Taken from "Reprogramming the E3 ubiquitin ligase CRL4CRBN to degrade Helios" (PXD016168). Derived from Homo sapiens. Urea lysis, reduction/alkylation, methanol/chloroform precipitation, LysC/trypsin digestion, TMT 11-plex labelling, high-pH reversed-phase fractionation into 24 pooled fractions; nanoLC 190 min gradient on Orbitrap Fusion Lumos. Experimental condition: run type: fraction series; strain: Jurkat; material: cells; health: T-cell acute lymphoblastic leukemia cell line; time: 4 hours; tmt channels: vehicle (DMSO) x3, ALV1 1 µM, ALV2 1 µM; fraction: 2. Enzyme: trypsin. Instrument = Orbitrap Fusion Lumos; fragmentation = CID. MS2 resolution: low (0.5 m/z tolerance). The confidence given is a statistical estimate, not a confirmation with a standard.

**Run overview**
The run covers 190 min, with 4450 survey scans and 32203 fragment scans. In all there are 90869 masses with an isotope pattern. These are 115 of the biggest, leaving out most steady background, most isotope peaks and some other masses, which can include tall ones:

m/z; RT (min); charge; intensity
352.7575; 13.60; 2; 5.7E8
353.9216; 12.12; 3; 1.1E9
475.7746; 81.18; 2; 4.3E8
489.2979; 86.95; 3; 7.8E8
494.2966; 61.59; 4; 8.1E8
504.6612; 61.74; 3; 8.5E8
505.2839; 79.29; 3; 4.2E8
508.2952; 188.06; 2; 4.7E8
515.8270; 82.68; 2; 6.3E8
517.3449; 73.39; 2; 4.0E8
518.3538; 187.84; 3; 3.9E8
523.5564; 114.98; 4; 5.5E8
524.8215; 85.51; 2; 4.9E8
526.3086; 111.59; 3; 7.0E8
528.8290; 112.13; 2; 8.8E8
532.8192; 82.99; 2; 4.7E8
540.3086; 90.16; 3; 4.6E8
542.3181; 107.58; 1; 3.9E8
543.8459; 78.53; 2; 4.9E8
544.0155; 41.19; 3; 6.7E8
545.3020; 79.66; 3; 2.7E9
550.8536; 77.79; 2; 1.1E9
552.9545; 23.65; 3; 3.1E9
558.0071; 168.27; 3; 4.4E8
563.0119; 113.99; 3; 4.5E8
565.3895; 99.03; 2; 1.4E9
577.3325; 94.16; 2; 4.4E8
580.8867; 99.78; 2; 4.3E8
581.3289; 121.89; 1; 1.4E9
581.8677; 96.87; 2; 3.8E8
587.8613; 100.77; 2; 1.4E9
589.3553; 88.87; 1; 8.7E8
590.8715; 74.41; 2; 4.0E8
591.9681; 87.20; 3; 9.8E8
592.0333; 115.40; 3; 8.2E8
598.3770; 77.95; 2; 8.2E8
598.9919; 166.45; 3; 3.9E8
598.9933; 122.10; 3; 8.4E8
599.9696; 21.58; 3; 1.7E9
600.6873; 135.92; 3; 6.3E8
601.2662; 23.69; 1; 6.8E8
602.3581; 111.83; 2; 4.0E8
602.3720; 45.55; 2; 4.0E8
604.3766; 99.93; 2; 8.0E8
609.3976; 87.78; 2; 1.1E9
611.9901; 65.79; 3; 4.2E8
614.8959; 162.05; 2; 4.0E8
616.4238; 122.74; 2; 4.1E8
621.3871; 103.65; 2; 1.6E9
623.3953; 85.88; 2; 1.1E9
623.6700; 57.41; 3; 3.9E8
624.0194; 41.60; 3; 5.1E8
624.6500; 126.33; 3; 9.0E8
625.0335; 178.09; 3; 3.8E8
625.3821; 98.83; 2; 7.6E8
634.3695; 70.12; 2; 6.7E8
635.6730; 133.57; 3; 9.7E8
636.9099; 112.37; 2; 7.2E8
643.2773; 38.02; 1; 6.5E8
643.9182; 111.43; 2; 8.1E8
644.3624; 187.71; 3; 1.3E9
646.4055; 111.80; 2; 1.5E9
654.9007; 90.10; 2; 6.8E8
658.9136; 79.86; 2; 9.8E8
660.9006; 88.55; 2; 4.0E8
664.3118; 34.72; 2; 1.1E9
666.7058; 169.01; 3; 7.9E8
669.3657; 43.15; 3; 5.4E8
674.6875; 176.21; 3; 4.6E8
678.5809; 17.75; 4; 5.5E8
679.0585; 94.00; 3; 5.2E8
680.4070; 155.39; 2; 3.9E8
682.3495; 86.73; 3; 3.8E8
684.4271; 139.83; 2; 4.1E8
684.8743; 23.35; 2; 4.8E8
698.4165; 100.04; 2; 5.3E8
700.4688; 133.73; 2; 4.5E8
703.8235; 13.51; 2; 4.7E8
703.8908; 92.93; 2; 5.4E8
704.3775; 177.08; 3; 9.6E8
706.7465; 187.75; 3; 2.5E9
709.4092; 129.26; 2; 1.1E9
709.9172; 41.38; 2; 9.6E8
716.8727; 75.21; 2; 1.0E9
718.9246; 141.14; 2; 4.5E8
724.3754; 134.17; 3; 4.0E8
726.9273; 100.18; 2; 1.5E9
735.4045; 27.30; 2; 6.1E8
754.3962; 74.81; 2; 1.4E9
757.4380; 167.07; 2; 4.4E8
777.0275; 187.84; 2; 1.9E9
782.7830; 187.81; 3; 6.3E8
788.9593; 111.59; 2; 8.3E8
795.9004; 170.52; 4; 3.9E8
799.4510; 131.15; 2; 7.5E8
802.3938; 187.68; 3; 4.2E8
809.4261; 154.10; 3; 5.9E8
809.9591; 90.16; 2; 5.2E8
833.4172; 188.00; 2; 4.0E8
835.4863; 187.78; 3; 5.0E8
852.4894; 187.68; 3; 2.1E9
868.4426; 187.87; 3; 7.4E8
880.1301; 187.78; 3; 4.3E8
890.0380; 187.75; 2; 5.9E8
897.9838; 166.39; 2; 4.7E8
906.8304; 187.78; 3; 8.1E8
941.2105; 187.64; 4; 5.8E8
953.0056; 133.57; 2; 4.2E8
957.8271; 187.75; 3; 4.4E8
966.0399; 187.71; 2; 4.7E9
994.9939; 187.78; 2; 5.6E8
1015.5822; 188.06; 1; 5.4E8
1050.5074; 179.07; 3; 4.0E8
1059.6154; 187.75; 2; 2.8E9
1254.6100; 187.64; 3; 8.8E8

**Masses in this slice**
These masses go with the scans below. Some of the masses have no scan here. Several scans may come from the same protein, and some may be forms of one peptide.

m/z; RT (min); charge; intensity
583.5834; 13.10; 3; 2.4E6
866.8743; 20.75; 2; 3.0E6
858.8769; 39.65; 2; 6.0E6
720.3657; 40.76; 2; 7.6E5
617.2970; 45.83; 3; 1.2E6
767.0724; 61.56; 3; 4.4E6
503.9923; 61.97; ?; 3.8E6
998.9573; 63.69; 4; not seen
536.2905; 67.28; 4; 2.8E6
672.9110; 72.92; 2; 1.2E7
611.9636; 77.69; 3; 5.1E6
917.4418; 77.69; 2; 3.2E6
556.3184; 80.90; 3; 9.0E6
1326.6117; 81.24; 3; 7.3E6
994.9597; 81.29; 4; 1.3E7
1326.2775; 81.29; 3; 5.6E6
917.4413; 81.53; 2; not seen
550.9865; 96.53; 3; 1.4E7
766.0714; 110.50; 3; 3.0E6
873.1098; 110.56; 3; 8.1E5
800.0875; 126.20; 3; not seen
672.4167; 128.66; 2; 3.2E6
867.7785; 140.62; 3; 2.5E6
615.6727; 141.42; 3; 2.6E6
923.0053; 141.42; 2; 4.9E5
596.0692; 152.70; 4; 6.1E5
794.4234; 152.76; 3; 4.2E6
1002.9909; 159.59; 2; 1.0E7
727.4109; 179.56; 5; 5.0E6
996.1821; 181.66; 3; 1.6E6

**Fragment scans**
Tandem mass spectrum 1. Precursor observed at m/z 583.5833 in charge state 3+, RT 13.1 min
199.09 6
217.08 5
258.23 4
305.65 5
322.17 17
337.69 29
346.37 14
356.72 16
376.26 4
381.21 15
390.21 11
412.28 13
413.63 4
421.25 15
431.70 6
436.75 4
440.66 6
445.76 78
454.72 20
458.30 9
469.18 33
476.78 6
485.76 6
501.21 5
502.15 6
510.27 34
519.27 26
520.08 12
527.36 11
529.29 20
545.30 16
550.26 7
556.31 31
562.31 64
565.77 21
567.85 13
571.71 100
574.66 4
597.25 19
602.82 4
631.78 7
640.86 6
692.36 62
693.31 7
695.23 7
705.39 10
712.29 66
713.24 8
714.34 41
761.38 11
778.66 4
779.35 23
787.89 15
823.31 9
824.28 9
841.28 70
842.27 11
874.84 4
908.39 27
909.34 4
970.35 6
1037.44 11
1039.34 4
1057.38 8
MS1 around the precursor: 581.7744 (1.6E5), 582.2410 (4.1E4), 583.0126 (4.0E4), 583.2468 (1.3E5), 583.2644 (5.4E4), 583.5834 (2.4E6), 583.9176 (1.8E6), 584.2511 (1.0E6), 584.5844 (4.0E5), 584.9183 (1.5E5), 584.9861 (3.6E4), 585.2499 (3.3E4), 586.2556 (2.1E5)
Peptide: [TMT6plex]-DLSM[Oxidation]SEEDQMM[Dioxidation]R [0.50]; or [TMT6plex]-DLSM[Oxidation]SEEDQM[Dioxidation]MR [0.40]
Positional isomers that this scan does not fully resolve.
Source protein: E3 ubiquitin-protein ligase HUWE1 (HUWE1, Q7Z6Z7)
Peak assignments (first sequence): y(5)^2 at 356.72 | b(5)^2 at 390.21 | y(6)-H2O^2 at 412.28 | y(6)^2 at 421.25 | b(6)-H2O^2 at 445.76 | b(6)^2 at 454.72 | b(2) at 458.30 | y(3) at 469.18 | y(7)-H2O^2 at 476.78 | y(7)^2 at 485.76 | b(7)-H2O^2 at 510.27 | b(7)^2 at 519.27 | b(3)-H2O at 527.36 | y(8)^2 at 529.29 | b(3) at 545.30 | b(8)-H2O^2 at 567.85 | y(4) at 597.25 | y(9)^2 at 602.82 | b(9)-H2O^2 at 631.78 | b(9)^2 at 640.86 | b(4) at 692.36 | b(4) 13C at 693.31 | y(5)-NH3 at 695.23 | y(5) at 712.29 | y(5) 13C at 713.24 | b(5)-H2O at 761.38 | b(5) at 779.35 | b(11)^2 at 787.89 | y(6)-H2O at 823.31 | y(6) at 841.28 | y(6) 13C at 842.27 | b(6) at 908.39 | b(6) 13C at 909.34 | y(7) at 970.35 | b(7) at 1037.44 | y(8)-H2O at 1039.34 | y(8) at 1057.38

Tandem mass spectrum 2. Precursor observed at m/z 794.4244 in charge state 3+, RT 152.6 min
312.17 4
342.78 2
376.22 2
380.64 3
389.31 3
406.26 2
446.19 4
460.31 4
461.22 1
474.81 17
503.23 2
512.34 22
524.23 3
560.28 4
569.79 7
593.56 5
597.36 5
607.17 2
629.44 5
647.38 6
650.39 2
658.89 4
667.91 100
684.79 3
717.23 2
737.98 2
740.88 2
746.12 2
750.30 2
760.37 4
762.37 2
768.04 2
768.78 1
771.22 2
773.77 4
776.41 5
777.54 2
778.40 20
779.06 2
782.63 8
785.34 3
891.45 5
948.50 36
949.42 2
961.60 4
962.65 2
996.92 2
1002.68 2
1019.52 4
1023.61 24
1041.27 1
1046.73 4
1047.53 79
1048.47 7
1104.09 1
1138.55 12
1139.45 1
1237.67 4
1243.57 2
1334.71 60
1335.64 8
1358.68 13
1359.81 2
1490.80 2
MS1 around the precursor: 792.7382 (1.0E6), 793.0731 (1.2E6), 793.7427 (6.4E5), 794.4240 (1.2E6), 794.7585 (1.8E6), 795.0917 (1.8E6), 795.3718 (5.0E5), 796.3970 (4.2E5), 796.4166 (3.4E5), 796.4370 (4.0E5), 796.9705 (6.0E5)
Peptide: [TMT6plex]-AC[Carbamidomethyl]VSMLGVPVDPDTLHATLR [0.99]
Source protein: E3 ubiquitin-protein ligase HUWE1 (HUWE1, Q7Z6Z7)
Peak assignments: y(3) at 389.31 | y(4) at 460.31 | b(7)^2 at 474.81 | y(9)^2 at 512.34 | b(3) at 560.28 | y(10)^2 at 569.79 | y(5) at 597.36 | b(4) at 647.38 | y(12)-H2O^2 at 658.89 | y(12)^2 at 667.91 | y(14)^2 at 746.12 | b(5)-H2O at 760.37 | b(5) at 778.40 | b(6) at 891.45 | b(7) at 948.50 | b(7) 13C at 949.42 | b(17)^2 at 996.92 | y(9) at 1023.61 | b(8) or b(18)^2 at 1047.53 | y(10) at 1138.55 | y(10) 13C at 1139.45 | y(11) at 1237.67 | y(12) at 1334.71 | y(12) 13C at 1335.64 | b(11) at 1358.68 | b(11) 13C at 1359.81 | y(14) at 1490.80

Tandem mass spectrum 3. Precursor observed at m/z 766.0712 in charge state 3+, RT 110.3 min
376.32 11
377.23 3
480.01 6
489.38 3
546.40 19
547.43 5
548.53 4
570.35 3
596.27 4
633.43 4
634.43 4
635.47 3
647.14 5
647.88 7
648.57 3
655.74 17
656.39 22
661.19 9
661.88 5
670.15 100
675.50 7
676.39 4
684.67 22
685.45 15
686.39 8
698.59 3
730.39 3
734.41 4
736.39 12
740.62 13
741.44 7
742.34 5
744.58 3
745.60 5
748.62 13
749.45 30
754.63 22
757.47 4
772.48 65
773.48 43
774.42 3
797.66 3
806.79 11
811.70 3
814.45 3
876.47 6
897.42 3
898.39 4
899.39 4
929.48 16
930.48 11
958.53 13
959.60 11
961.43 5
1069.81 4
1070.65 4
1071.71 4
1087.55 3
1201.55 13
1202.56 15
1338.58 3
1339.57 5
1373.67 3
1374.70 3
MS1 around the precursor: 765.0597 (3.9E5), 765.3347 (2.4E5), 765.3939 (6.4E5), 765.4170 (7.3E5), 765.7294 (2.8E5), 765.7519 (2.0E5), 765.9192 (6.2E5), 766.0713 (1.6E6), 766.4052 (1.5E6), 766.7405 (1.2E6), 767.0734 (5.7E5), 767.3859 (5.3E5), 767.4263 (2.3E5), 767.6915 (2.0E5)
Peptide: [TMT6plex]-NLIDEDGTNHWPEGLK[TMT6plex] [0.99]
Source protein: Ran-binding protein 6 (RANBP6, O60518)
Peak assignments: y(1) at 376.32 | y(1) 13C at 377.23 | y(2) at 489.38 | y(3) at 546.40 | y(3) 13C at 547.43 | b(3) at 570.35 | y(9)^2 at 655.74 | b(10)^2 at 670.15 | y(10)^2 at 684.67 | y(5) at 772.48 | y(12)^2 at 806.79 | b(5) at 814.45 | b(6) at 929.48 | b(6) 13C at 930.48 | y(6) at 958.53 | b(8) at 1087.55 | b(9) at 1201.55 | b(10) at 1338.58

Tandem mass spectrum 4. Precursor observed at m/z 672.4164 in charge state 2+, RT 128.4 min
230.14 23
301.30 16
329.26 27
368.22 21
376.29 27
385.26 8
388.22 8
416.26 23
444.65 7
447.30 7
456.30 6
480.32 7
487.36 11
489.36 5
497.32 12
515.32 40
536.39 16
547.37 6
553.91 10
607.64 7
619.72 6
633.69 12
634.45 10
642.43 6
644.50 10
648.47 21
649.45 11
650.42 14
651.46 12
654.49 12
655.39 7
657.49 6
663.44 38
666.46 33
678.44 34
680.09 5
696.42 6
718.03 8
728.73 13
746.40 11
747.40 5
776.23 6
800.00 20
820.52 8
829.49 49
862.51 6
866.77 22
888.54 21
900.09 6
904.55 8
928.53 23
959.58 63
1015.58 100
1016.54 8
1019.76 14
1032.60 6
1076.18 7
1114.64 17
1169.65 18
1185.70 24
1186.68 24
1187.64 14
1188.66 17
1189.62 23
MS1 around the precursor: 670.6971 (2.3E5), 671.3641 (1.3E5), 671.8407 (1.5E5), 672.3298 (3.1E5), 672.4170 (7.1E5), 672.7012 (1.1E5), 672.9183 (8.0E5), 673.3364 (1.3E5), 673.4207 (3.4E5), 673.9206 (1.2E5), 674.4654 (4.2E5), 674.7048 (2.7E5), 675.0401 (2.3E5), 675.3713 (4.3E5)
Peptide: [TMT6plex]-VSVYPLAPLR [0.99]
Source protein: Nuclear exosome regulator NRDE2 (NRDE2, Q9H7Z3)
Peak assignments: a(1) at 301.30 | b(1) at 329.26 | y(3)-NH3 at 368.22 | y(3) at 385.26 | a(2) at 388.22 | b(2) at 416.26 | y(4) at 456.30 | a(3) at 487.36 | b(3)-H2O at 497.32 | b(3) at 515.32 | a(4) at 650.42 | p-H2O^2 at 663.44 | y(6) at 666.46 | b(4) at 678.44 | y(7) at 829.49 | b(6) at 888.54 | y(8) at 928.53 | b(7) at 959.58 | y(9) at 1015.58 | y(9) 13C at 1016.54 | b(9) at 1169.65

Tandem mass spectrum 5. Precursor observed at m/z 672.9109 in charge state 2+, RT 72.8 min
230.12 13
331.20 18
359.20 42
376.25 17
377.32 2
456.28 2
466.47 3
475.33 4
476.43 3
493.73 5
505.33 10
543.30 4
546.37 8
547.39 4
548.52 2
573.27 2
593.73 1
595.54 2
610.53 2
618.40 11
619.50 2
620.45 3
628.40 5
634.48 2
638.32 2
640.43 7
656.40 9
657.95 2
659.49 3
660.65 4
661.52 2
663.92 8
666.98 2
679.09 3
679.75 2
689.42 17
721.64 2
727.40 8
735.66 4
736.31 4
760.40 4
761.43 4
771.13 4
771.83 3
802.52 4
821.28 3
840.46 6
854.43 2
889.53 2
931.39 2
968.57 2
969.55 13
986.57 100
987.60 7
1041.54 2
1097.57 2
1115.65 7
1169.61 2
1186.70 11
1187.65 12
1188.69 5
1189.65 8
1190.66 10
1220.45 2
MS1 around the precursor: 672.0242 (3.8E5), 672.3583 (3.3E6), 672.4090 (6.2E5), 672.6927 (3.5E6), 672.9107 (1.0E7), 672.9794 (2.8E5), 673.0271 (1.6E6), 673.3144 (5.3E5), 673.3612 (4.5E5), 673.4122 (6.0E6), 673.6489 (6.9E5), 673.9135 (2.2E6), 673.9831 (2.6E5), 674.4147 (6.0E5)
Peptide: [TMT6plex]-EPSIALEK[TMT6plex] [0.99]
Source protein: TBC1 domain family member 13 (TBC1D13, Q9NVG8)
Peak assignments: a(1) at 331.20 | b(1) at 359.20 | y(1) at 376.25 | y(1) 13C at 377.32 | b(2) at 456.28 | y(7)^2 at 493.73 | y(2) at 505.33 | b(3) at 543.30 | y(3) at 618.40 | y(3) 13C at 619.50 | a(4) at 628.40 | b(4)-H2O at 638.32 | b(4) at 656.40 | p-H2O^2 at 663.92 | y(4) at 689.42 | b(5) at 727.40 | y(5) at 802.52 | b(6) at 840.46 | y(6) at 889.53 | y(7)-H2O at 968.57 | b(7) at 969.55 | y(7) at 986.57 | y(7) 13C at 987.60

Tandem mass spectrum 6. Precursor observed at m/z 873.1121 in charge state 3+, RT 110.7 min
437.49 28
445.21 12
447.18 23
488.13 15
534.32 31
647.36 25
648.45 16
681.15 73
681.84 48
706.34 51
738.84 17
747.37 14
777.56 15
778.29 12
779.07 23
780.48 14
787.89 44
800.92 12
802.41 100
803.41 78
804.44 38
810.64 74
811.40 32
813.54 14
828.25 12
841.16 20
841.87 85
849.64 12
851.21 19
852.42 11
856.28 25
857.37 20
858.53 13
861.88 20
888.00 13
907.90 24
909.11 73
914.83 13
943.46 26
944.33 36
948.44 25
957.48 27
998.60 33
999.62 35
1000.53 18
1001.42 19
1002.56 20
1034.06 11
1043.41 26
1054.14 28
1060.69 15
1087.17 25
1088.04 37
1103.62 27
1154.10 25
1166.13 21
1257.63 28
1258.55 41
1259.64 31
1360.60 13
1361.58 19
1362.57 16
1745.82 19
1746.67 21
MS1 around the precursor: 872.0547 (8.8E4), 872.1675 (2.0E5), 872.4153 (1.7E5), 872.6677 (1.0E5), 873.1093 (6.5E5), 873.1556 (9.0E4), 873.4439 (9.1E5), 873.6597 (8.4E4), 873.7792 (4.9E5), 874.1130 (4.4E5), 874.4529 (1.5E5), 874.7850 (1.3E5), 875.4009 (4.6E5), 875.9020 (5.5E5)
Peptide: [Acetyl]-M[Oxidation]VGVK[TMT6plex]PVGSDPDFQPELSGAGSR [0.90]
Source protein: Thioredoxin-like protein 1 (TXNL1, O43396)
Peak assignments: y(9)^2 at 437.49 | b(4) at 445.21 | y(5) at 447.18 | y(6) at 534.32 | y(7) at 647.36 | y(13)^2 at 681.15 | y(14)^2 at 738.84 | b(5) at 802.41 | y(16)^2 at 810.64 | b(7) at 998.60 | y(10) at 1001.42 | y(19)^2 at 1087.17 | b(10) at 1257.63 | y(13) at 1360.60

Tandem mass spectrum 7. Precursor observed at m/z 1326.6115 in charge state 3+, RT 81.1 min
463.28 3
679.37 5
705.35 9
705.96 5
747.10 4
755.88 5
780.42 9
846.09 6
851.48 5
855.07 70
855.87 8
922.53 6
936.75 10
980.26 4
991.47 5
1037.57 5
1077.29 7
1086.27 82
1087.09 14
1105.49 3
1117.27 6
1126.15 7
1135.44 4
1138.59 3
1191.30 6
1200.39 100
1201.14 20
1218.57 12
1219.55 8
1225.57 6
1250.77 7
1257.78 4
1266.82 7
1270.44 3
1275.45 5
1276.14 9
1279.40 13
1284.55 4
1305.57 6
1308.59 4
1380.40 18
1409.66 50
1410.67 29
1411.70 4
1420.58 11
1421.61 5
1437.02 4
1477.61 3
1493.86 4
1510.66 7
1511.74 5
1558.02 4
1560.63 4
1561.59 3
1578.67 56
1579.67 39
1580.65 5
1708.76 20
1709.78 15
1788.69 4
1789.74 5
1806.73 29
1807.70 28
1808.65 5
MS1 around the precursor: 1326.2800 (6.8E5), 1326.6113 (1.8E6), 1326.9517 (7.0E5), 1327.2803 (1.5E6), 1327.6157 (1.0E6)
Peptide: [TMT6plex]-SNDSTEQNLSDGTPMPDSYPTTPSSTDAATSESK[TMT6plex] isolated at M+1 [0.99]
Source protein: E3 ubiquitin-protein ligase HUWE1 (HUWE1, Q7Z6Z7)
Peak assignments: y(2) at 463.28 | y(4) at 679.37 | y(12)^2 at 705.35 | y(13)^2 at 755.88 | y(5) at 780.42 | y(6) at 851.48 | y(15)^2 at 855.07 | y(7) at 922.53 | y(16)^2 at 936.75 | b(7) at 991.47 | y(19)^2 at 1086.27 | b(8) at 1105.49 | y(9) at 1138.59 | y(21)^2 at 1200.39 | b(9) at 1218.57 | b(9) 13C at 1219.55 | y(10) at 1225.57 | y(22)^2 at 1250.77 | y(23)^2 at 1279.40 | b(22)^2 at 1284.55 | b(10) at 1305.57 | y(25)^2 at 1380.40 | y(12) at 1409.66 | y(12) 13C at 1410.67 | b(11) at 1420.58 | b(11) 13C at 1421.61 | b(12) at 1477.61 | y(13) at 1510.66 | y(13) 13C at 1511.74 | b(13)-H2O at 1560.63 | b(13) at 1578.67 | b(13) 13C at 1579.67 | y(15) at 1708.76 | y(15) 13C at 1709.78 | b(15)-H2O at 1788.69 | b(15) at 1806.73 | b(15) 13C at 1807.70

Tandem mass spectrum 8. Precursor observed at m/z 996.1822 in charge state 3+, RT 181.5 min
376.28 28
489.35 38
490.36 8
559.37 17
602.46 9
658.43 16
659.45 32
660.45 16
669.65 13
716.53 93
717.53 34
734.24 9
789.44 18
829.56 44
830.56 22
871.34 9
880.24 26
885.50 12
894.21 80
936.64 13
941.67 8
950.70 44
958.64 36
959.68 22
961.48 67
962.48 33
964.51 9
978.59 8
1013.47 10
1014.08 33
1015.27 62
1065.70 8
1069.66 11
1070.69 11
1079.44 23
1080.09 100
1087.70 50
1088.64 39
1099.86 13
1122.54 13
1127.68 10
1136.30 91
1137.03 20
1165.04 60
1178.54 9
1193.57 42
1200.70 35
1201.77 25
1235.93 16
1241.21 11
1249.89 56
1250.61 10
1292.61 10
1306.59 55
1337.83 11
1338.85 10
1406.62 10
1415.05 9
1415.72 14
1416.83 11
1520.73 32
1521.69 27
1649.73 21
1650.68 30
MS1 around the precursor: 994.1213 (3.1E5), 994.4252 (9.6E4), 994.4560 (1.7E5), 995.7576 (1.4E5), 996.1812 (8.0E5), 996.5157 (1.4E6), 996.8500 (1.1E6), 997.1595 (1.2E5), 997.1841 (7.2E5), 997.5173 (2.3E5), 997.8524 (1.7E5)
Peptide: [TMT6plex]-SIEVMGDGC[Carbamidomethyl]LNDEHLEELGGILK[TMT6plex] [0.99]
Source protein: Ran-binding protein 6 (RANBP6, O60518)
Peak assignments: y(1) at 376.28 | y(2) at 489.35 | y(2) 13C at 490.36 | b(3) at 559.37 | y(3) at 602.46 | b(4) at 658.43 | y(4) at 659.45 | y(4) 13C at 660.45 | y(10)^2 at 669.65 | y(5) at 716.53 | y(5) 13C at 717.53 | y(11)^2 at 734.24 | b(5) at 789.44 | y(6) at 829.56 | y(6) 13C at 830.56 | b(14)^2 at 894.21 | b(15)-H2O^2 or y(7)-NH3 at 941.67 | b(15)^2 at 950.70 | y(7) at 958.64 | y(7) 13C at 959.68 | b(7) at 961.48 | b(7) 13C at 962.48 | y(16)^2 at 1013.47 | b(16)^2 at 1015.27 | y(8)-H2O at 1069.66 | b(17)-H2O^2 or y(8)-NH3 at 1070.69 | b(17)^2 at 1079.44 | y(8) at 1087.70 | y(8) 13C at 1088.64 | y(18)^2 at 1099.86 | b(18)^2 at 1136.30 | y(19)^2 or b(19)^2 at 1165.04 | b(9) at 1178.54 | y(9) at 1200.70 | y(9) 13C at 1201.77 | b(21)^2 at 1249.89 | b(22)^2 at 1306.59 | y(10) at 1337.83 | y(10) 13C at 1338.85 | b(12) at 1520.73 | b(12) 13C at 1521.69 | b(13) at 1649.73

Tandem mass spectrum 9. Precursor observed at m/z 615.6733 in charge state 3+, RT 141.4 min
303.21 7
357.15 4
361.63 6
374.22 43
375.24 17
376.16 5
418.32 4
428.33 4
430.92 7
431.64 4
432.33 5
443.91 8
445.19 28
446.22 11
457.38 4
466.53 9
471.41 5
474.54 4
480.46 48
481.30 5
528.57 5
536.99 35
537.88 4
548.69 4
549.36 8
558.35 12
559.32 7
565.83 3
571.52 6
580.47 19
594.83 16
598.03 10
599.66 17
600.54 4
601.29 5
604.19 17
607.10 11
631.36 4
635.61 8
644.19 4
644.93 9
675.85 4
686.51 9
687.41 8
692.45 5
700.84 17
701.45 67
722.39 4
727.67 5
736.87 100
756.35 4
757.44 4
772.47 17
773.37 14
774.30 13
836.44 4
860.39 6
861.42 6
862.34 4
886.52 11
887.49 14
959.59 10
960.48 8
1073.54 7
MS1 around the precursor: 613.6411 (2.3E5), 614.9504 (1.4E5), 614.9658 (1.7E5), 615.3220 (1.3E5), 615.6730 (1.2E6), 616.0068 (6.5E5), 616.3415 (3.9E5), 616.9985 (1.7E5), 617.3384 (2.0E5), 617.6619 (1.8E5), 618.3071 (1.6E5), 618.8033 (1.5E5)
Peptide: [TMT6plex]-SGGSIDNVLSQIAAQR [0.99]
Source protein: Ankyrin repeat and SAM domain-containing protein 6 (ANKS6, Q68DC2)
Peak assignments: y(2) at 303.21 | y(3)-NH3 at 357.15 | y(3) or b(2) at 374.22 | y(8)^2 at 443.91 | y(4) at 445.19 | y(4) 13C at 446.22 | b(8)^2 at 480.46 | b(9)^2 at 536.99 | y(5) at 558.35 | b(10)^2 at 580.47 | b(5) at 631.36 | b(11)-H2O^2 at 635.61 | y(6) at 686.51 | b(12)^2 at 700.84 | y(14)^2 or b(13)^2 at 736.87 | b(7) at 860.39 | y(8) at 886.52 | b(8) at 959.59

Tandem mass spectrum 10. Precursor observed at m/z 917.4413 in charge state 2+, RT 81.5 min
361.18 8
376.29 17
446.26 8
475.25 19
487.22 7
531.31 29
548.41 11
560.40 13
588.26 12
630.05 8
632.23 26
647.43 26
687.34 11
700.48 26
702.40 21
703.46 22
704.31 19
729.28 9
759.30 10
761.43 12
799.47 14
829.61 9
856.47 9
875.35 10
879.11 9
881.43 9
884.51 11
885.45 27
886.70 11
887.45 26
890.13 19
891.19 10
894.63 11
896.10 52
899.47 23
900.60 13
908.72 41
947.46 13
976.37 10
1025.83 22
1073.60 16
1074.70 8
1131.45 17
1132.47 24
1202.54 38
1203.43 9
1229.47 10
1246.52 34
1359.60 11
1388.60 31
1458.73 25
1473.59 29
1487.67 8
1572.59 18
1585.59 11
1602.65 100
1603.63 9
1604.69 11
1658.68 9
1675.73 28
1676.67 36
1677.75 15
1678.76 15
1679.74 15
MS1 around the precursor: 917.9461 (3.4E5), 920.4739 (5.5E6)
Peptide: [TMT6plex]-MNINGQWEGEVN[Deamidated]GR [0.99]
Source protein: Crk-like protein (CRKL, P46109)
Peak assignments: b(1) at 361.18 | y(4) at 446.26 | b(2) at 475.25 | a(3) at 560.40 | b(3) at 588.26 | y(6) at 632.23 | b(4) at 702.40 | b(5) at 759.30 | y(7) at 761.43 | b(6) at 887.45 | p-H2O^2 at 908.72 | y(8) at 947.46 | b(7) at 1073.60 | b(7) 13C at 1074.70 | y(10) at 1132.47 | b(8) at 1202.54 | b(8) 13C at 1203.43 | y(11)-NH3 at 1229.47 | y(11) at 1246.52 | y(12) at 1359.60 | b(10) at 1388.60 | y(13) at 1473.59 | b(11) at 1487.67 | b(12)-NH3 at 1585.59 | b(12) at 1602.65 | b(12) 13C at 1603.63

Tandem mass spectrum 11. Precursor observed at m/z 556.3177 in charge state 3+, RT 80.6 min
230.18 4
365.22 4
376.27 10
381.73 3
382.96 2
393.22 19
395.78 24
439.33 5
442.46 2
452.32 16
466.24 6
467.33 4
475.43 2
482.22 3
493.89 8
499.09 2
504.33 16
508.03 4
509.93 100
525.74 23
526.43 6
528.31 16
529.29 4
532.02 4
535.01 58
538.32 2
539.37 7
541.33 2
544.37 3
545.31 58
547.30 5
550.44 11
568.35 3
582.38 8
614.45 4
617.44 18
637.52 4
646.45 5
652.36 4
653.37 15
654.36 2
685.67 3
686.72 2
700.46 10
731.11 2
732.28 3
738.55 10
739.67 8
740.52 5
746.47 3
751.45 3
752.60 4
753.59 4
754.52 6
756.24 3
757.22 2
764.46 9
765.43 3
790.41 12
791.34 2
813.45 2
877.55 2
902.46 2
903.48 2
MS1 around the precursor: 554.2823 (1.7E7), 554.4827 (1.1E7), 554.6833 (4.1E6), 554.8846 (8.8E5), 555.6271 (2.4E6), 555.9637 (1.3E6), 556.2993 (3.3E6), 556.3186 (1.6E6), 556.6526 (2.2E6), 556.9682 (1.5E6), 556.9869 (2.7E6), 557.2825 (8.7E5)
Peptide: [TMT6plex]-YPYHLM[Oxidation]LQK[TMT6plex] [0.99]
Source protein: E3 ubiquitin-protein ligase HUWE1 (HUWE1, Q7Z6Z7)
Peak assignments: a(1) at 365.22 | y(1) at 376.27 | b(1) at 393.22 | b(4)^2 at 395.78 | y(5)^2 at 439.33 | b(5)^2 at 452.32 | y(2) at 504.33 | b(6)^2 at 525.74 | p-H2O^3 at 550.44 | b(7)^2 at 582.38 | y(3) at 617.44 | b(8)^2 at 646.45 | b(3) at 653.37 | b(3) 13C at 654.36 | y(4) at 764.46 | y(4) 13C at 765.43 | b(4) at 790.41 | b(4) 13C at 791.34 | y(5) at 877.55 | b(5) at 903.48

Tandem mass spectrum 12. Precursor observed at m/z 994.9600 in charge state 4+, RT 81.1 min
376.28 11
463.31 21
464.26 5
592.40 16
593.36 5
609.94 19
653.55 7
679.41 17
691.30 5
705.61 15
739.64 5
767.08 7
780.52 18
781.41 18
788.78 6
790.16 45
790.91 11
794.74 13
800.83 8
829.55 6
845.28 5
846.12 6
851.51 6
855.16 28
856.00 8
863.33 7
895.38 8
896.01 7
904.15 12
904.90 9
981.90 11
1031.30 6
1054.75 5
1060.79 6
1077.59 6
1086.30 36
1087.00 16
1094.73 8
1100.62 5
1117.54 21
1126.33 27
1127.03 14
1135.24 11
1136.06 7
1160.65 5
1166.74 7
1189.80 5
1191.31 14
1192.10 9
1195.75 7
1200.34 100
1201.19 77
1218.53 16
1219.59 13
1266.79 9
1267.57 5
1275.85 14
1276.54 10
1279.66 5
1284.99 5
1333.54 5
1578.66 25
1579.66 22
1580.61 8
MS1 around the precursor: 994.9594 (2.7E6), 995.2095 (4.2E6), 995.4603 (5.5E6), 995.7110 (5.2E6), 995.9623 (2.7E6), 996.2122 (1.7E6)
Peptide: [TMT6plex]-SNDSTEQNLSDGTPMPDSYPTTPSSTDAATSESK[TMT6plex] [0.90]
Source protein: E3 ubiquitin-protein ligase HUWE1 (HUWE1, Q7Z6Z7)
Peak assignments: y(1) at 376.28 | y(2) at 463.31 | y(2) 13C at 464.26 | y(3) at 592.40 | y(3) 13C at 593.36 | b(9)^2 at 609.94 | y(4) at 679.41 | y(12)^2 at 705.61 | y(5) at 780.52 | b(13)^2 at 790.16 | y(6) at 851.51 | y(15)^2 at 855.16 | b(6) at 863.33 | b(15)^2 at 904.15 | y(19)^2 at 1086.30 | b(19)^2 at 1135.24 | y(21)-H2O^2 at 1191.31 | y(21)^2 at 1200.34 | b(9) at 1218.53 | b(9) 13C at 1219.59 | b(22)-H2O^2 at 1275.85 | b(13) at 1578.66 | b(13) 13C at 1579.66

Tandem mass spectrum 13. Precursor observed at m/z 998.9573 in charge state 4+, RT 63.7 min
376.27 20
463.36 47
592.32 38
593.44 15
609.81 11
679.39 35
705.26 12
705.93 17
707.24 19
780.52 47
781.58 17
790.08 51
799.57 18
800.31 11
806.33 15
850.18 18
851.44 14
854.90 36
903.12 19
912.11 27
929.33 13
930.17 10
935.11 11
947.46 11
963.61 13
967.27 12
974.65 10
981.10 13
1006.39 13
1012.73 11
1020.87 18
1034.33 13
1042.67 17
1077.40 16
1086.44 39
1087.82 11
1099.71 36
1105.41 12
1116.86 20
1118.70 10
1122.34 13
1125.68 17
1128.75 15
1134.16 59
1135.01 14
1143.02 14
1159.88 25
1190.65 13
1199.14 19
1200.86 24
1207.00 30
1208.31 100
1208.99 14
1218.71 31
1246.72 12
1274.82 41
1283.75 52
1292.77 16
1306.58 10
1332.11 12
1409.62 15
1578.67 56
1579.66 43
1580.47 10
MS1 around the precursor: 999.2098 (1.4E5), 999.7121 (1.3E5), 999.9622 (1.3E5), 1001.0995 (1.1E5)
Relative to scan 12, the neutral mass is about 15.99 Da heavier. Recurring here: that scan's y(1), y(2), y(3), y(4), y(5), y(6), y(15)^2 and y(19)^2. Moved by the same mass, divided by the ion's charge: that scan's b(19)^2 to 1143.02, y(21)^2 to 1208.31.
Peptide: [TMT6plex]-SNDSTEQNLSDGTPM[Oxidation]PDSYPTTPSSTDAATSESK[TMT6plex] [0.90]
Source protein: E3 ubiquitin-protein ligase HUWE1 (HUWE1, Q7Z6Z7)
Peak assignments: y(1) at 376.27 | y(2) at 463.36 | y(3) at 592.32 | y(3) 13C at 593.44 | y(4) at 679.39 | y(5) at 780.52 | y(5) 13C at 781.58 | b(13)^2 at 790.08 | y(6) at 851.44 | y(15)^2 at 854.90 | y(19)^2 at 1086.44 | b(8) at 1105.41 | b(19)-H2O^2 at 1134.16 | b(19)^2 at 1143.02 | y(20)^2 at 1159.88 | y(21)-H2O^2 at 1199.14 | y(21)^2 at 1208.31 | b(9) at 1218.71 | b(22)-H2O^2 at 1283.75 | b(22)^2 at 1292.77 | b(23)-H2O^2 at 1332.11 | y(12) at 1409.62 | b(13) at 1578.67 | b(13) 13C at 1579.66

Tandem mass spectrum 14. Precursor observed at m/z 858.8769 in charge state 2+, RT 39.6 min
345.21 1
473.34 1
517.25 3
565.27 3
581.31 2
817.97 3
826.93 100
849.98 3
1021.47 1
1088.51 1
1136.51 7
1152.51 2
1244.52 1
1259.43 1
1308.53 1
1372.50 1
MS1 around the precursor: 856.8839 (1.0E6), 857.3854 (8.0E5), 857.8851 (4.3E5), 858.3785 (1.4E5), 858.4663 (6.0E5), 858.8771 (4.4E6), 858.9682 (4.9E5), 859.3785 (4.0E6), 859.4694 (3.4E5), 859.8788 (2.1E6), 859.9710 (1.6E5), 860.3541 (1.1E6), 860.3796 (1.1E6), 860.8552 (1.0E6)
Peptide: [TMT6plex]-DLSMSEEDQM[Oxidation]MR [0.45]; or [TMT6plex]-DLSMSEEDQMM[Oxidation]R [0.45]
Positional isomers that this scan does not fully resolve.
Source protein: E3 ubiquitin-protein ligase HUWE1 (HUWE1, Q7Z6Z7)
Peak assignments (first sequence): b(1) at 345.21 | a(3) at 517.25 | y(4) at 581.31 | p-H2O^2 at 849.98 | b(7) at 1021.47 | b(8) at 1136.51 | y(10) at 1259.43

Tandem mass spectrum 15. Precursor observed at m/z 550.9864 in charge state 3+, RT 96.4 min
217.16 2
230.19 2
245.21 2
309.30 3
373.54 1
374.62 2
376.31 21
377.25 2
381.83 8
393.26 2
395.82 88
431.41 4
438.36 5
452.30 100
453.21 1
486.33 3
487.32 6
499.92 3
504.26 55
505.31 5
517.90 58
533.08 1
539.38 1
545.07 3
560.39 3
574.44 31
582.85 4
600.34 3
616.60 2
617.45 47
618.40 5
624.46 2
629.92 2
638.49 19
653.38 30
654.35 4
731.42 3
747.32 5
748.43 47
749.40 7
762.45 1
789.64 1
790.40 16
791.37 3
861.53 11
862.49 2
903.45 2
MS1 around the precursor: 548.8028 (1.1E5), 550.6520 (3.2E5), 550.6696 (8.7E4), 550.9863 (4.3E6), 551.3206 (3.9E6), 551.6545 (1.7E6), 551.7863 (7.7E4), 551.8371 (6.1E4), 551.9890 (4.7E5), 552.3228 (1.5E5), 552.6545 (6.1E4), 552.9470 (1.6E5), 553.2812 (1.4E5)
Compared with scan 11, the neutral mass is about 15.99 Da lighter. Shared peaks include scan 11's b(3), b(4), b(4)^2, b(5), b(5)^2, y(1), y(2) and y(3). Shifted by that mass, divided by the ion's charge: that scan's b(6)^2 to 517.90, b(7)^2 to 574.44, b(8)^2 to 638.49, y(4) to 748.43, y(5) to 861.53.
Peptide: [TMT6plex]-YPYHLMLQK[TMT6plex] [0.99]
Source protein: E3 ubiquitin-protein ligase HUWE1 (HUWE1, Q7Z6Z7)
Peak assignments: y(3)^2 at 309.30 | y(1) at 376.31 | y(1) 13C at 377.25 | b(1) at 393.26 | b(4)^2 at 395.82 | y(5)^2 at 431.41 | b(5)^2 at 452.30 | y(2)-H2O at 486.33 | y(2)-NH3 at 487.32 | y(6)^2 at 499.92 | y(2) at 504.26 | y(2) 13C at 505.31 | b(6)^2 at 517.90 | p-H2O^3 at 545.07 | b(7)^2 at 574.44 | y(3)-NH3 at 600.34 | y(3) at 617.45 | y(3) 13C at 618.40 | b(8)^2 at 638.49 | b(3) at 653.38 | b(3) 13C at 654.35 | y(4)-NH3 at 731.42 | y(4) at 748.43 | y(4) 13C at 749.40 | b(4) at 790.40 | b(4) 13C at 791.37 | y(5) at 861.53 | y(5) 13C at 862.49 | b(5) at 903.45

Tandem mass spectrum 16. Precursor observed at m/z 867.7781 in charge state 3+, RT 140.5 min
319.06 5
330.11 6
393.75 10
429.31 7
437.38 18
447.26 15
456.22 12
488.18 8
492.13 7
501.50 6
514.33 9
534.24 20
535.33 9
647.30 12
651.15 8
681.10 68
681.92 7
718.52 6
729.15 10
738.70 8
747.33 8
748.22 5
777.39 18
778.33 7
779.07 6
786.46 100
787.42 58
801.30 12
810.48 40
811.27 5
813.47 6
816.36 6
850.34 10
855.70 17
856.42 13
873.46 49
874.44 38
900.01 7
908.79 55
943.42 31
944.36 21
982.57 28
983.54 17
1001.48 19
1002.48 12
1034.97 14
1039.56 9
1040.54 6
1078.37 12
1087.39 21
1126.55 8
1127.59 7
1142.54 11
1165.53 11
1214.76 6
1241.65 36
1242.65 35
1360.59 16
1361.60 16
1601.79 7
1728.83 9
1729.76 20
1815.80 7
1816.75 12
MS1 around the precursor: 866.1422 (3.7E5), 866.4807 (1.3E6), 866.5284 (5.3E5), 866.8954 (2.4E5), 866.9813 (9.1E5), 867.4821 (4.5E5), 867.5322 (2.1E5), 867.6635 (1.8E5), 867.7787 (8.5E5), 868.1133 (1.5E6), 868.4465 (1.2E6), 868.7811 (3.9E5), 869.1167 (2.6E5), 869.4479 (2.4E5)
Relative to scan 6, this peptide measures about 16.00 Da lighter. Recurring here: scan 6's y(6), y(7), y(9)^2, y(10), y(13), y(13)^2, y(16)^2 and y(19)^2. Moved by the same mass: scan 6's b(5) to 786.46, b(7) to 982.57, b(10) to 1241.65.
Peptide: [Acetyl]-MVGVK[TMT6plex]PVGSDPDFQPELSGAGSR [0.99]
Source protein: Thioredoxin-like protein 1 (TXNL1, O43396)
Peak assignments: y(3) at 319.06 | b(3) at 330.11 | b(5)^2 at 393.75 | y(9)^2 at 437.38 | y(5) at 447.26 | y(10)^2 at 501.50 | y(6) at 534.24 | y(6) 13C at 535.33 | y(7) at 647.30 | y(13)^2 at 681.10 | b(12)-H2O^2 at 718.52 | y(21)^3 at 777.39 | b(5) at 786.46 | b(5) 13C at 787.42 | y(16)-H2O^2 or b(13)^2 at 801.30 | y(16)^2 at 810.48 | y(9) at 873.46 | y(18)^2 at 908.79 | b(7) at 982.57 | b(7) 13C at 983.54 | y(10) at 1001.48 | y(10) 13C at 1002.48 | b(17)^2 at 1034.97 | b(8) at 1039.56 | b(8) 13C at 1040.54 | b(18)^2 or y(19)-H2O^2 at 1078.37 | y(19)^2 at 1087.39 | b(9) at 1126.55 | b(20)^2 at 1142.54 | y(21)^2 at 1165.53 | y(22)^2 at 1214.76 | b(10) at 1241.65 | b(10) 13C at 1242.65 | y(13) at 1360.59 | y(13) 13C at 1361.60 | y(16)-H2O at 1601.79 | b(14) at 1728.83 | y(18) at 1815.80

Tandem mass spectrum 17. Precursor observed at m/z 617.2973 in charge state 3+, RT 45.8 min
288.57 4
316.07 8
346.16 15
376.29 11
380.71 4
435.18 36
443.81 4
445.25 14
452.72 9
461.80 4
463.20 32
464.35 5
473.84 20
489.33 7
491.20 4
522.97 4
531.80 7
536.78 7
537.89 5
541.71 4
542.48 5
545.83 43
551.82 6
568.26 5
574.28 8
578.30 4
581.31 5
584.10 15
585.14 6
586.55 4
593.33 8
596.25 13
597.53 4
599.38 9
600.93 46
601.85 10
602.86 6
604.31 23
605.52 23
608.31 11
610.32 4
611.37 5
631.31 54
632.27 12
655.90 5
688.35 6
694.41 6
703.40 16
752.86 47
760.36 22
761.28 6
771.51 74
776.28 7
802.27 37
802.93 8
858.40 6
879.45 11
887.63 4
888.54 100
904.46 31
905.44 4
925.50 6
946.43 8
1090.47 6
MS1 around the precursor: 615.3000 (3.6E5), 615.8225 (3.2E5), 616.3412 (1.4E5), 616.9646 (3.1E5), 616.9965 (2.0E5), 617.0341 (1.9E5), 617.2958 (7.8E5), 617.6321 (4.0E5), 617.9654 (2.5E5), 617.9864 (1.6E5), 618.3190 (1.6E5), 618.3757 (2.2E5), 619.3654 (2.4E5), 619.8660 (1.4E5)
Peptide: [TMT6plex]-M[Oxidation]NIN[Deamidated]GQWEGEVNGR [0.90]
Source protein: Crk-like protein (CRKL, P46109)
Peak assignments: y(6)^2 at 316.07 | y(3) at 346.16 | y(7)^2 at 380.71 | y(4) at 445.25 | b(6)^2 at 452.72 | a(2) at 463.20 | y(8)^2 at 473.84 | b(2) at 491.20 | b(7)-H2O^2 at 536.78 | b(7)^2 at 545.83 | y(5) at 574.28 | b(3) at 604.31 | b(8)^2 at 610.32 | y(6) at 631.31 | y(6) 13C at 632.27 | b(10)^2 at 703.40 | b(11)^2 at 752.86 | y(7) at 760.36 | y(7) 13C at 761.28 | b(5) at 776.28 | b(6) at 904.46 | b(6) 13C at 905.44 | y(8) at 946.43 | b(7) at 1090.47

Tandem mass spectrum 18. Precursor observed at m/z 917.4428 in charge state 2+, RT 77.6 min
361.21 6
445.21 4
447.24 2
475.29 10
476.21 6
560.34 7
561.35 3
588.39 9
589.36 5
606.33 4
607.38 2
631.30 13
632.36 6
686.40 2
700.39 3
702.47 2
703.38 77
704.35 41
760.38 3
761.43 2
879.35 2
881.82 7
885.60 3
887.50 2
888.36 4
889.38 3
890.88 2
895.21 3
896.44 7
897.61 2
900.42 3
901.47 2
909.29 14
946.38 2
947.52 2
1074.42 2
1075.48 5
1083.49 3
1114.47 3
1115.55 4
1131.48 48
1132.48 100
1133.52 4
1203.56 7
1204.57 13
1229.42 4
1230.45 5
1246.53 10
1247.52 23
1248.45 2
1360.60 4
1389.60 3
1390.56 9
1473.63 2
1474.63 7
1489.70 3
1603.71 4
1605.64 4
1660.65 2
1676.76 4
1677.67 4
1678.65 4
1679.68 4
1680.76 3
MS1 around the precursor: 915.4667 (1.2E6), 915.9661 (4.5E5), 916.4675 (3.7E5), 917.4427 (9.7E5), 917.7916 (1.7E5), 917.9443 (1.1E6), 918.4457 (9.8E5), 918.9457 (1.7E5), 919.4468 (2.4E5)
Same precursor as scan 10, but 4 min earlier. A modification may sit on another residue here, which would move the fragments between the two sites. Shared peaks include that scan's b(1), b(2), b(3), y(11) and y(13).
Peptide: [TMT6plex]-MNIN[Deamidated]GQWEGEVNGR [0.90]
Source protein: Crk-like protein (CRKL, P46109)
Peak assignments: b(1) at 361.21 | y(4) at 445.21 | a(2) at 447.24 | b(2) at 475.29 | a(3) at 560.34 | b(3) at 588.39 | y(6) at 631.30 | y(6) 13C at 632.36 | b(4)-NH3 at 686.40 | b(4) at 703.38 | b(4) 13C at 704.35 | b(6) at 888.36 | p-NH3^2 at 909.29 | y(8) at 946.38 | y(10)-NH3 at 1114.47 | y(10) at 1131.48 | b(8) at 1203.56 | y(11)-NH3 at 1229.42 | y(11) at 1246.53 | b(10) at 1389.60 | y(13) at 1473.63

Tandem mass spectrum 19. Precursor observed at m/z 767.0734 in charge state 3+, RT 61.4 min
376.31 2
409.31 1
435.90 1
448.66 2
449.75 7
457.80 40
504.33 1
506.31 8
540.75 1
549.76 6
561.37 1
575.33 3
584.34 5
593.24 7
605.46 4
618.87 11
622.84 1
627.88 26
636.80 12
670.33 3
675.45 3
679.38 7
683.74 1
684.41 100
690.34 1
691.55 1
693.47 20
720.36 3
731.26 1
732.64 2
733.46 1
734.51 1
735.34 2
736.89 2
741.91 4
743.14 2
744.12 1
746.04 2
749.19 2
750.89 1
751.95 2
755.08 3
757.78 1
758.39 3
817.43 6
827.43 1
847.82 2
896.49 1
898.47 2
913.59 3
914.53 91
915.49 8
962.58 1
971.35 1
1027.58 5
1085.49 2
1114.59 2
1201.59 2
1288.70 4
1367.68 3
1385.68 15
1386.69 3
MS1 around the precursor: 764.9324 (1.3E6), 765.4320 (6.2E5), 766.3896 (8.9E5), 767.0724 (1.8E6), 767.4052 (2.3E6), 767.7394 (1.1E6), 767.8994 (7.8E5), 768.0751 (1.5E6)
Peptide: [TMT6plex]-EPSSMHISSSLPPDTQK[TMT6plex] [0.99]
Source protein: E3 ubiquitin-protein ligase HUWE1 (HUWE1, Q7Z6Z7)
Peak assignments: b(6)^2 at 449.75 | y(6)^2 at 457.80 | b(7)^2 at 506.31 | b(8)^2 at 549.76 | b(9)-H2O^2 at 584.34 | b(9)^2 at 593.24 | y(3) at 605.46 | b(10)-H2O^2 at 627.88 | b(10)^2 at 636.80 | b(11)-H2O^2 at 684.41 | b(11)^2 at 693.47 | y(4) at 720.36 | b(12)^2 at 741.91 | y(5) at 817.43 | b(14)^2 at 847.82 | y(15)-H2O^2 at 913.59 | y(6) at 914.53 | y(6) 13C at 915.49 | y(7) at 1027.58 | y(8) at 1114.59 | y(10) at 1288.70 | b(11)-H2O at 1367.68 | b(11) at 1385.68 | b(11) 13C at 1386.69

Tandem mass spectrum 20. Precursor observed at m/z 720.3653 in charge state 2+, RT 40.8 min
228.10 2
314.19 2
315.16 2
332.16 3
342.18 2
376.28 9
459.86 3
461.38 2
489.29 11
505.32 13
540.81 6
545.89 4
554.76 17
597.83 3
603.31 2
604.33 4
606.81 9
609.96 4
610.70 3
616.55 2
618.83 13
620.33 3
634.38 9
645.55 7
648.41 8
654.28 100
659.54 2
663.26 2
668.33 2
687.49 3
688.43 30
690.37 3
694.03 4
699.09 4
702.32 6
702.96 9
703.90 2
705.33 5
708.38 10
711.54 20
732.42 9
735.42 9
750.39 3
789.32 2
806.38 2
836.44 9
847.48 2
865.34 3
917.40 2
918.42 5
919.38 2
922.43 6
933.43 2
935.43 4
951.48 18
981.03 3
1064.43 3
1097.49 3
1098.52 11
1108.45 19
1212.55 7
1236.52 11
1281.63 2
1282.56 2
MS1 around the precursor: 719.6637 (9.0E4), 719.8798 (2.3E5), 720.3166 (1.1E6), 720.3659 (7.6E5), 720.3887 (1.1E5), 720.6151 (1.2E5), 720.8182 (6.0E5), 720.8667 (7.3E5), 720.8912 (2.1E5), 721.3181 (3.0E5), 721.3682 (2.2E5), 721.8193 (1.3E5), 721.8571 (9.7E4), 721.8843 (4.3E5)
Peptide: NLNFDTTEEK[TMT6plex] [0.99]
Source protein: Probable RNA-binding protein 19 (RBM19, Q9Y4C8)
Peak assignments: b(2) at 228.10 | a(3) at 314.19 | b(3) at 342.18 | y(1) at 376.28 | a(4) at 461.38 | b(4) at 489.29 | y(2) at 505.32 | b(5) at 604.33 | y(8)^2 at 606.81 | y(3) at 634.38 | y(9)-H2O^2 at 654.28 | y(9)^2 at 663.26 | b(6)-NH3 at 688.43 | b(6) at 705.33 | p-H2O^2 at 711.54 | y(4) at 735.42 | b(7)-NH3 at 789.32 | b(7) at 806.38 | y(5) at 836.44 | b(8)-H2O at 917.40 | b(8)-NH3 at 918.42 | b(8)-NH3 13C at 919.38 | y(6)-H2O at 933.43 | b(8) at 935.43 | y(6) at 951.48 | b(9) at 1064.43 | y(7) at 1098.52 | y(8) at 1212.55

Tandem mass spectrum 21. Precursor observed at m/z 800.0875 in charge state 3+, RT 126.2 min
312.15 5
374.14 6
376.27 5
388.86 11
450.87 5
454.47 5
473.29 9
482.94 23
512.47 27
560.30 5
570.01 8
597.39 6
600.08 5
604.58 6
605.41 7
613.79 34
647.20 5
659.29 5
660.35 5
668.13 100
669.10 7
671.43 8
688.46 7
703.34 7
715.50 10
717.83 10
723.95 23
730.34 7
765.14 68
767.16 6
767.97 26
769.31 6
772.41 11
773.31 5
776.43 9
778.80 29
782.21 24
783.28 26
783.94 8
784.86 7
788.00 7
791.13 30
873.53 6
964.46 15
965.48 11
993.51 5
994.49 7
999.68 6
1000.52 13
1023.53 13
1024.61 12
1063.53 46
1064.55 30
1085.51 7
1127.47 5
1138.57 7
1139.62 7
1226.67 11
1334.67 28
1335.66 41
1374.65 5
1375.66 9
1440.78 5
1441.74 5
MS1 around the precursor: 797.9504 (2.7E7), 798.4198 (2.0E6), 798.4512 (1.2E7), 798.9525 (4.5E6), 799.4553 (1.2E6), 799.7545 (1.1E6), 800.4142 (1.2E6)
Peptide: [TMT6plex]-AC[Carbamidomethyl]VSM[Oxidation]LGVPVDPDTLHATLR isolated at M+1 [0.75]; or none of these [0.25]
Source protein: E3 ubiquitin-protein ligase HUWE1 (HUWE1, Q7Z6Z7), if the peptide is right
Peak assignments: b(7)^2 at 482.94 | y(9)^2 at 512.47 | b(3) at 560.30 | y(10)^2 at 570.01 | y(5) at 597.39 | y(17)^3 at 613.79 | b(4) at 647.20 | y(12)^2 at 668.13 | y(13)^2 at 717.83 | b(5)-H2O at 776.43 | b(7) at 964.46 | b(7) 13C at 965.48 | y(9) at 1023.53 | b(8) at 1063.53 | b(8) 13C at 1064.55 | y(10) at 1138.57 | y(12) at 1334.67 | b(11) at 1374.65

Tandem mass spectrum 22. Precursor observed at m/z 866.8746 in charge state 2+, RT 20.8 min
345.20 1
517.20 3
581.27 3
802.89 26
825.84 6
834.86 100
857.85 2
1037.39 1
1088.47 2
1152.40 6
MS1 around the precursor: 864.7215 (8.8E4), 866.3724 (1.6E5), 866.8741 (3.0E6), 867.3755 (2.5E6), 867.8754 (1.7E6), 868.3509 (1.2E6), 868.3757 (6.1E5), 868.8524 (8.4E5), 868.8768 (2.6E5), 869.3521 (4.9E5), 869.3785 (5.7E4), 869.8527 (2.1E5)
Peptide: [TMT6plex]-DLSM[Oxidation]SEEDQMM[Oxidation]R [0.45]; or [TMT6plex]-DLSM[Oxidation]SEEDQM[Oxidation]MR [0.45]
Positional isomers that this scan does not fully resolve.
Source protein: E3 ubiquitin-protein ligase HUWE1 (HUWE1, Q7Z6Z7)
Peak assignments (first sequence): b(1) at 345.20 | a(3) at 517.20 | y(4) at 581.27 | b(7) at 1037.39 | b(8) at 1152.40

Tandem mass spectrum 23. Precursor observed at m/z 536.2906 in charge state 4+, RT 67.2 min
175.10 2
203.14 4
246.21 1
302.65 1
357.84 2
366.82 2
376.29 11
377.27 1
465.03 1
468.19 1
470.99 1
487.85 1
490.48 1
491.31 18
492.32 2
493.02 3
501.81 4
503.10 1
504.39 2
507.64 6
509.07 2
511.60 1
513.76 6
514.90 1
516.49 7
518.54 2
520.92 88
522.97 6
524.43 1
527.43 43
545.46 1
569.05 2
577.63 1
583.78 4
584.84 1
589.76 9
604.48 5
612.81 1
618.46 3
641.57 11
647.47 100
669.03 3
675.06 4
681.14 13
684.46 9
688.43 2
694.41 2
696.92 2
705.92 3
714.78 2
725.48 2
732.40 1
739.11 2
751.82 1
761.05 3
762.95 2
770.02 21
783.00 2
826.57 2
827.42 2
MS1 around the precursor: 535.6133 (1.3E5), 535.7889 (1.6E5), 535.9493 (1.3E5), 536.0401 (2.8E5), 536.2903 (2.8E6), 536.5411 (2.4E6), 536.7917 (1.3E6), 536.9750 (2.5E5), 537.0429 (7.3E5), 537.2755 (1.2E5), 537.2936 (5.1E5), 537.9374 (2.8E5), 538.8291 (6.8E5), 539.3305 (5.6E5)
Peptide: TTSNTLHYIHIEQLDK[TMT6plex] [0.99]
Source protein: E3 ubiquitin-protein ligase HUWE1 (HUWE1, Q7Z6Z7)
Peak assignments: b(2) at 203.14 | y(4)^2 at 366.82 | y(1) at 376.29 | y(1) 13C at 377.27 | y(2) at 491.31 | y(2) 13C at 492.32 | b(9)^2 at 516.49 | b(15)^3 at 589.76 | b(11)^2 at 641.57 | y(14)^3 at 647.47 | y(15)^3 at 681.14 | y(9)^2 at 694.41 | b(12)^2 at 705.92 | y(10)^2 at 762.95 | b(13)^2 at 770.02

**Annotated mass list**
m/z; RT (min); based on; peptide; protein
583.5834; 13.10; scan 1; [TMT6plex]-DLSM[Oxidation]SEEDQMM[Dioxidation]R (site uncertain); HUWE1
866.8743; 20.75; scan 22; [TMT6plex]-DLSM[Oxidation]SEEDQMM[Oxidation]R (site uncertain); HUWE1
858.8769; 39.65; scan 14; [TMT6plex]-DLSMSEEDQM[Oxidation]MR (site uncertain); HUWE1
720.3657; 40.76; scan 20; NLNFDTTEEK[TMT6plex]; RBM19
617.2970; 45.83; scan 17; [TMT6plex]-M[Oxidation]NIN[Deamidated]GQWEGEVNGR; CRKL
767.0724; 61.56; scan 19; [TMT6plex]-EPSSMHISSSLPPDTQK[TMT6plex]; HUWE1
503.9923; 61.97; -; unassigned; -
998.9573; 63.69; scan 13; [TMT6plex]-SNDSTEQNLSDGTPM[Oxidation]PDSYPTTPSSTDAATSESK[TMT6plex]; HUWE1
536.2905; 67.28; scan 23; TTSNTLHYIHIEQLDK[TMT6plex]; HUWE1
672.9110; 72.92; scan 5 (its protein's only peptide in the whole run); [TMT6plex]-EPSIALEK[TMT6plex]; TBC1D13 (rests on one peptide)
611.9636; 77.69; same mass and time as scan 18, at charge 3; [TMT6plex]-MNIN[Deamidated]GQWEGEVNGR; CRKL
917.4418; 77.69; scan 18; [TMT6plex]-MNIN[Deamidated]GQWEGEVNGR; CRKL
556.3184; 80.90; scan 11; [TMT6plex]-YPYHLM[Oxidation]LQK[TMT6plex]; HUWE1
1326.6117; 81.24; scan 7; [TMT6plex]-SNDSTEQNLSDGTPMPDSYPTTPSSTDAATSESK[TMT6plex] isolated at M+1; HUWE1
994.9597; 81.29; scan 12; [TMT6plex]-SNDSTEQNLSDGTPMPDSYPTTPSSTDAATSESK[TMT6plex]; HUWE1
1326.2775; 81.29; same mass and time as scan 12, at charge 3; [TMT6plex]-SNDSTEQNLSDGTPMPDSYPTTPSSTDAATSESK[TMT6plex]; HUWE1
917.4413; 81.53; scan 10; [TMT6plex]-MNINGQWEGEVN[Deamidated]GR; CRKL
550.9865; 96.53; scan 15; [TMT6plex]-YPYHLMLQK[TMT6plex]; HUWE1
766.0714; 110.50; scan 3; [TMT6plex]-NLIDEDGTNHWPEGLK[TMT6plex]; RANBP6
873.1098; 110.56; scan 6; [Acetyl]-M[Oxidation]VGVK[TMT6plex]PVGSDPDFQPELSGAGSR; TXNL1
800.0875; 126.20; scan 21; [TMT6plex]-AC[Carbamidomethyl]VSM[Oxidation]LGVPVDPDTLHATLR isolated at M+1 (uncertain); HUWE1, if the peptide is right
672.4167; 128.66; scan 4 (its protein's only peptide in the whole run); [TMT6plex]-VSVYPLAPLR; NRDE2 (rests on one peptide)
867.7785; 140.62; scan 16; [Acetyl]-MVGVK[TMT6plex]PVGSDPDFQPELSGAGSR; TXNL1
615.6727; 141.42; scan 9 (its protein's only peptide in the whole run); [TMT6plex]-SGGSIDNVLSQIAAQR; ANKS6 (rests on one peptide)
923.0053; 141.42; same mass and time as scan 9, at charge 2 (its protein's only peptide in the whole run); [TMT6plex]-SGGSIDNVLSQIAAQR; ANKS6 (rests on one peptide)
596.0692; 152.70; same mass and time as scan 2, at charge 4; [TMT6plex]-AC[Carbamidomethyl]VSMLGVPVDPDTLHATLR; HUWE1
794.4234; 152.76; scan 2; [TMT6plex]-AC[Carbamidomethyl]VSMLGVPVDPDTLHATLR; HUWE1
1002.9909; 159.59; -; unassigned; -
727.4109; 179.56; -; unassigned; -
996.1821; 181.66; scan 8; [TMT6plex]-SIEVMGDGC[Carbamidomethyl]LNDEHLEELGGILK[TMT6plex]; RANBP6

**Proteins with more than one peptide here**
- Scans 1, 2, 7, 11, 12, 13, 14, 15, 19, 22 and 23: 6 peptides of E3 ubiquitin-protein ligase HUWE1 (HUWE1, Q7Z6Z7). These scans cover residues 216-231, 1148-1156, 1366-1377, 1761-1780, 2726-2759 and 3938-3954 of its 4374 residues. Scan 21 may belong here too.
- Scans 3 and 8: 2 peptides of Ran-binding protein 6 (RANBP6, O60518). These scans cover residues 127-142 and 784-806 of its 1105 residues.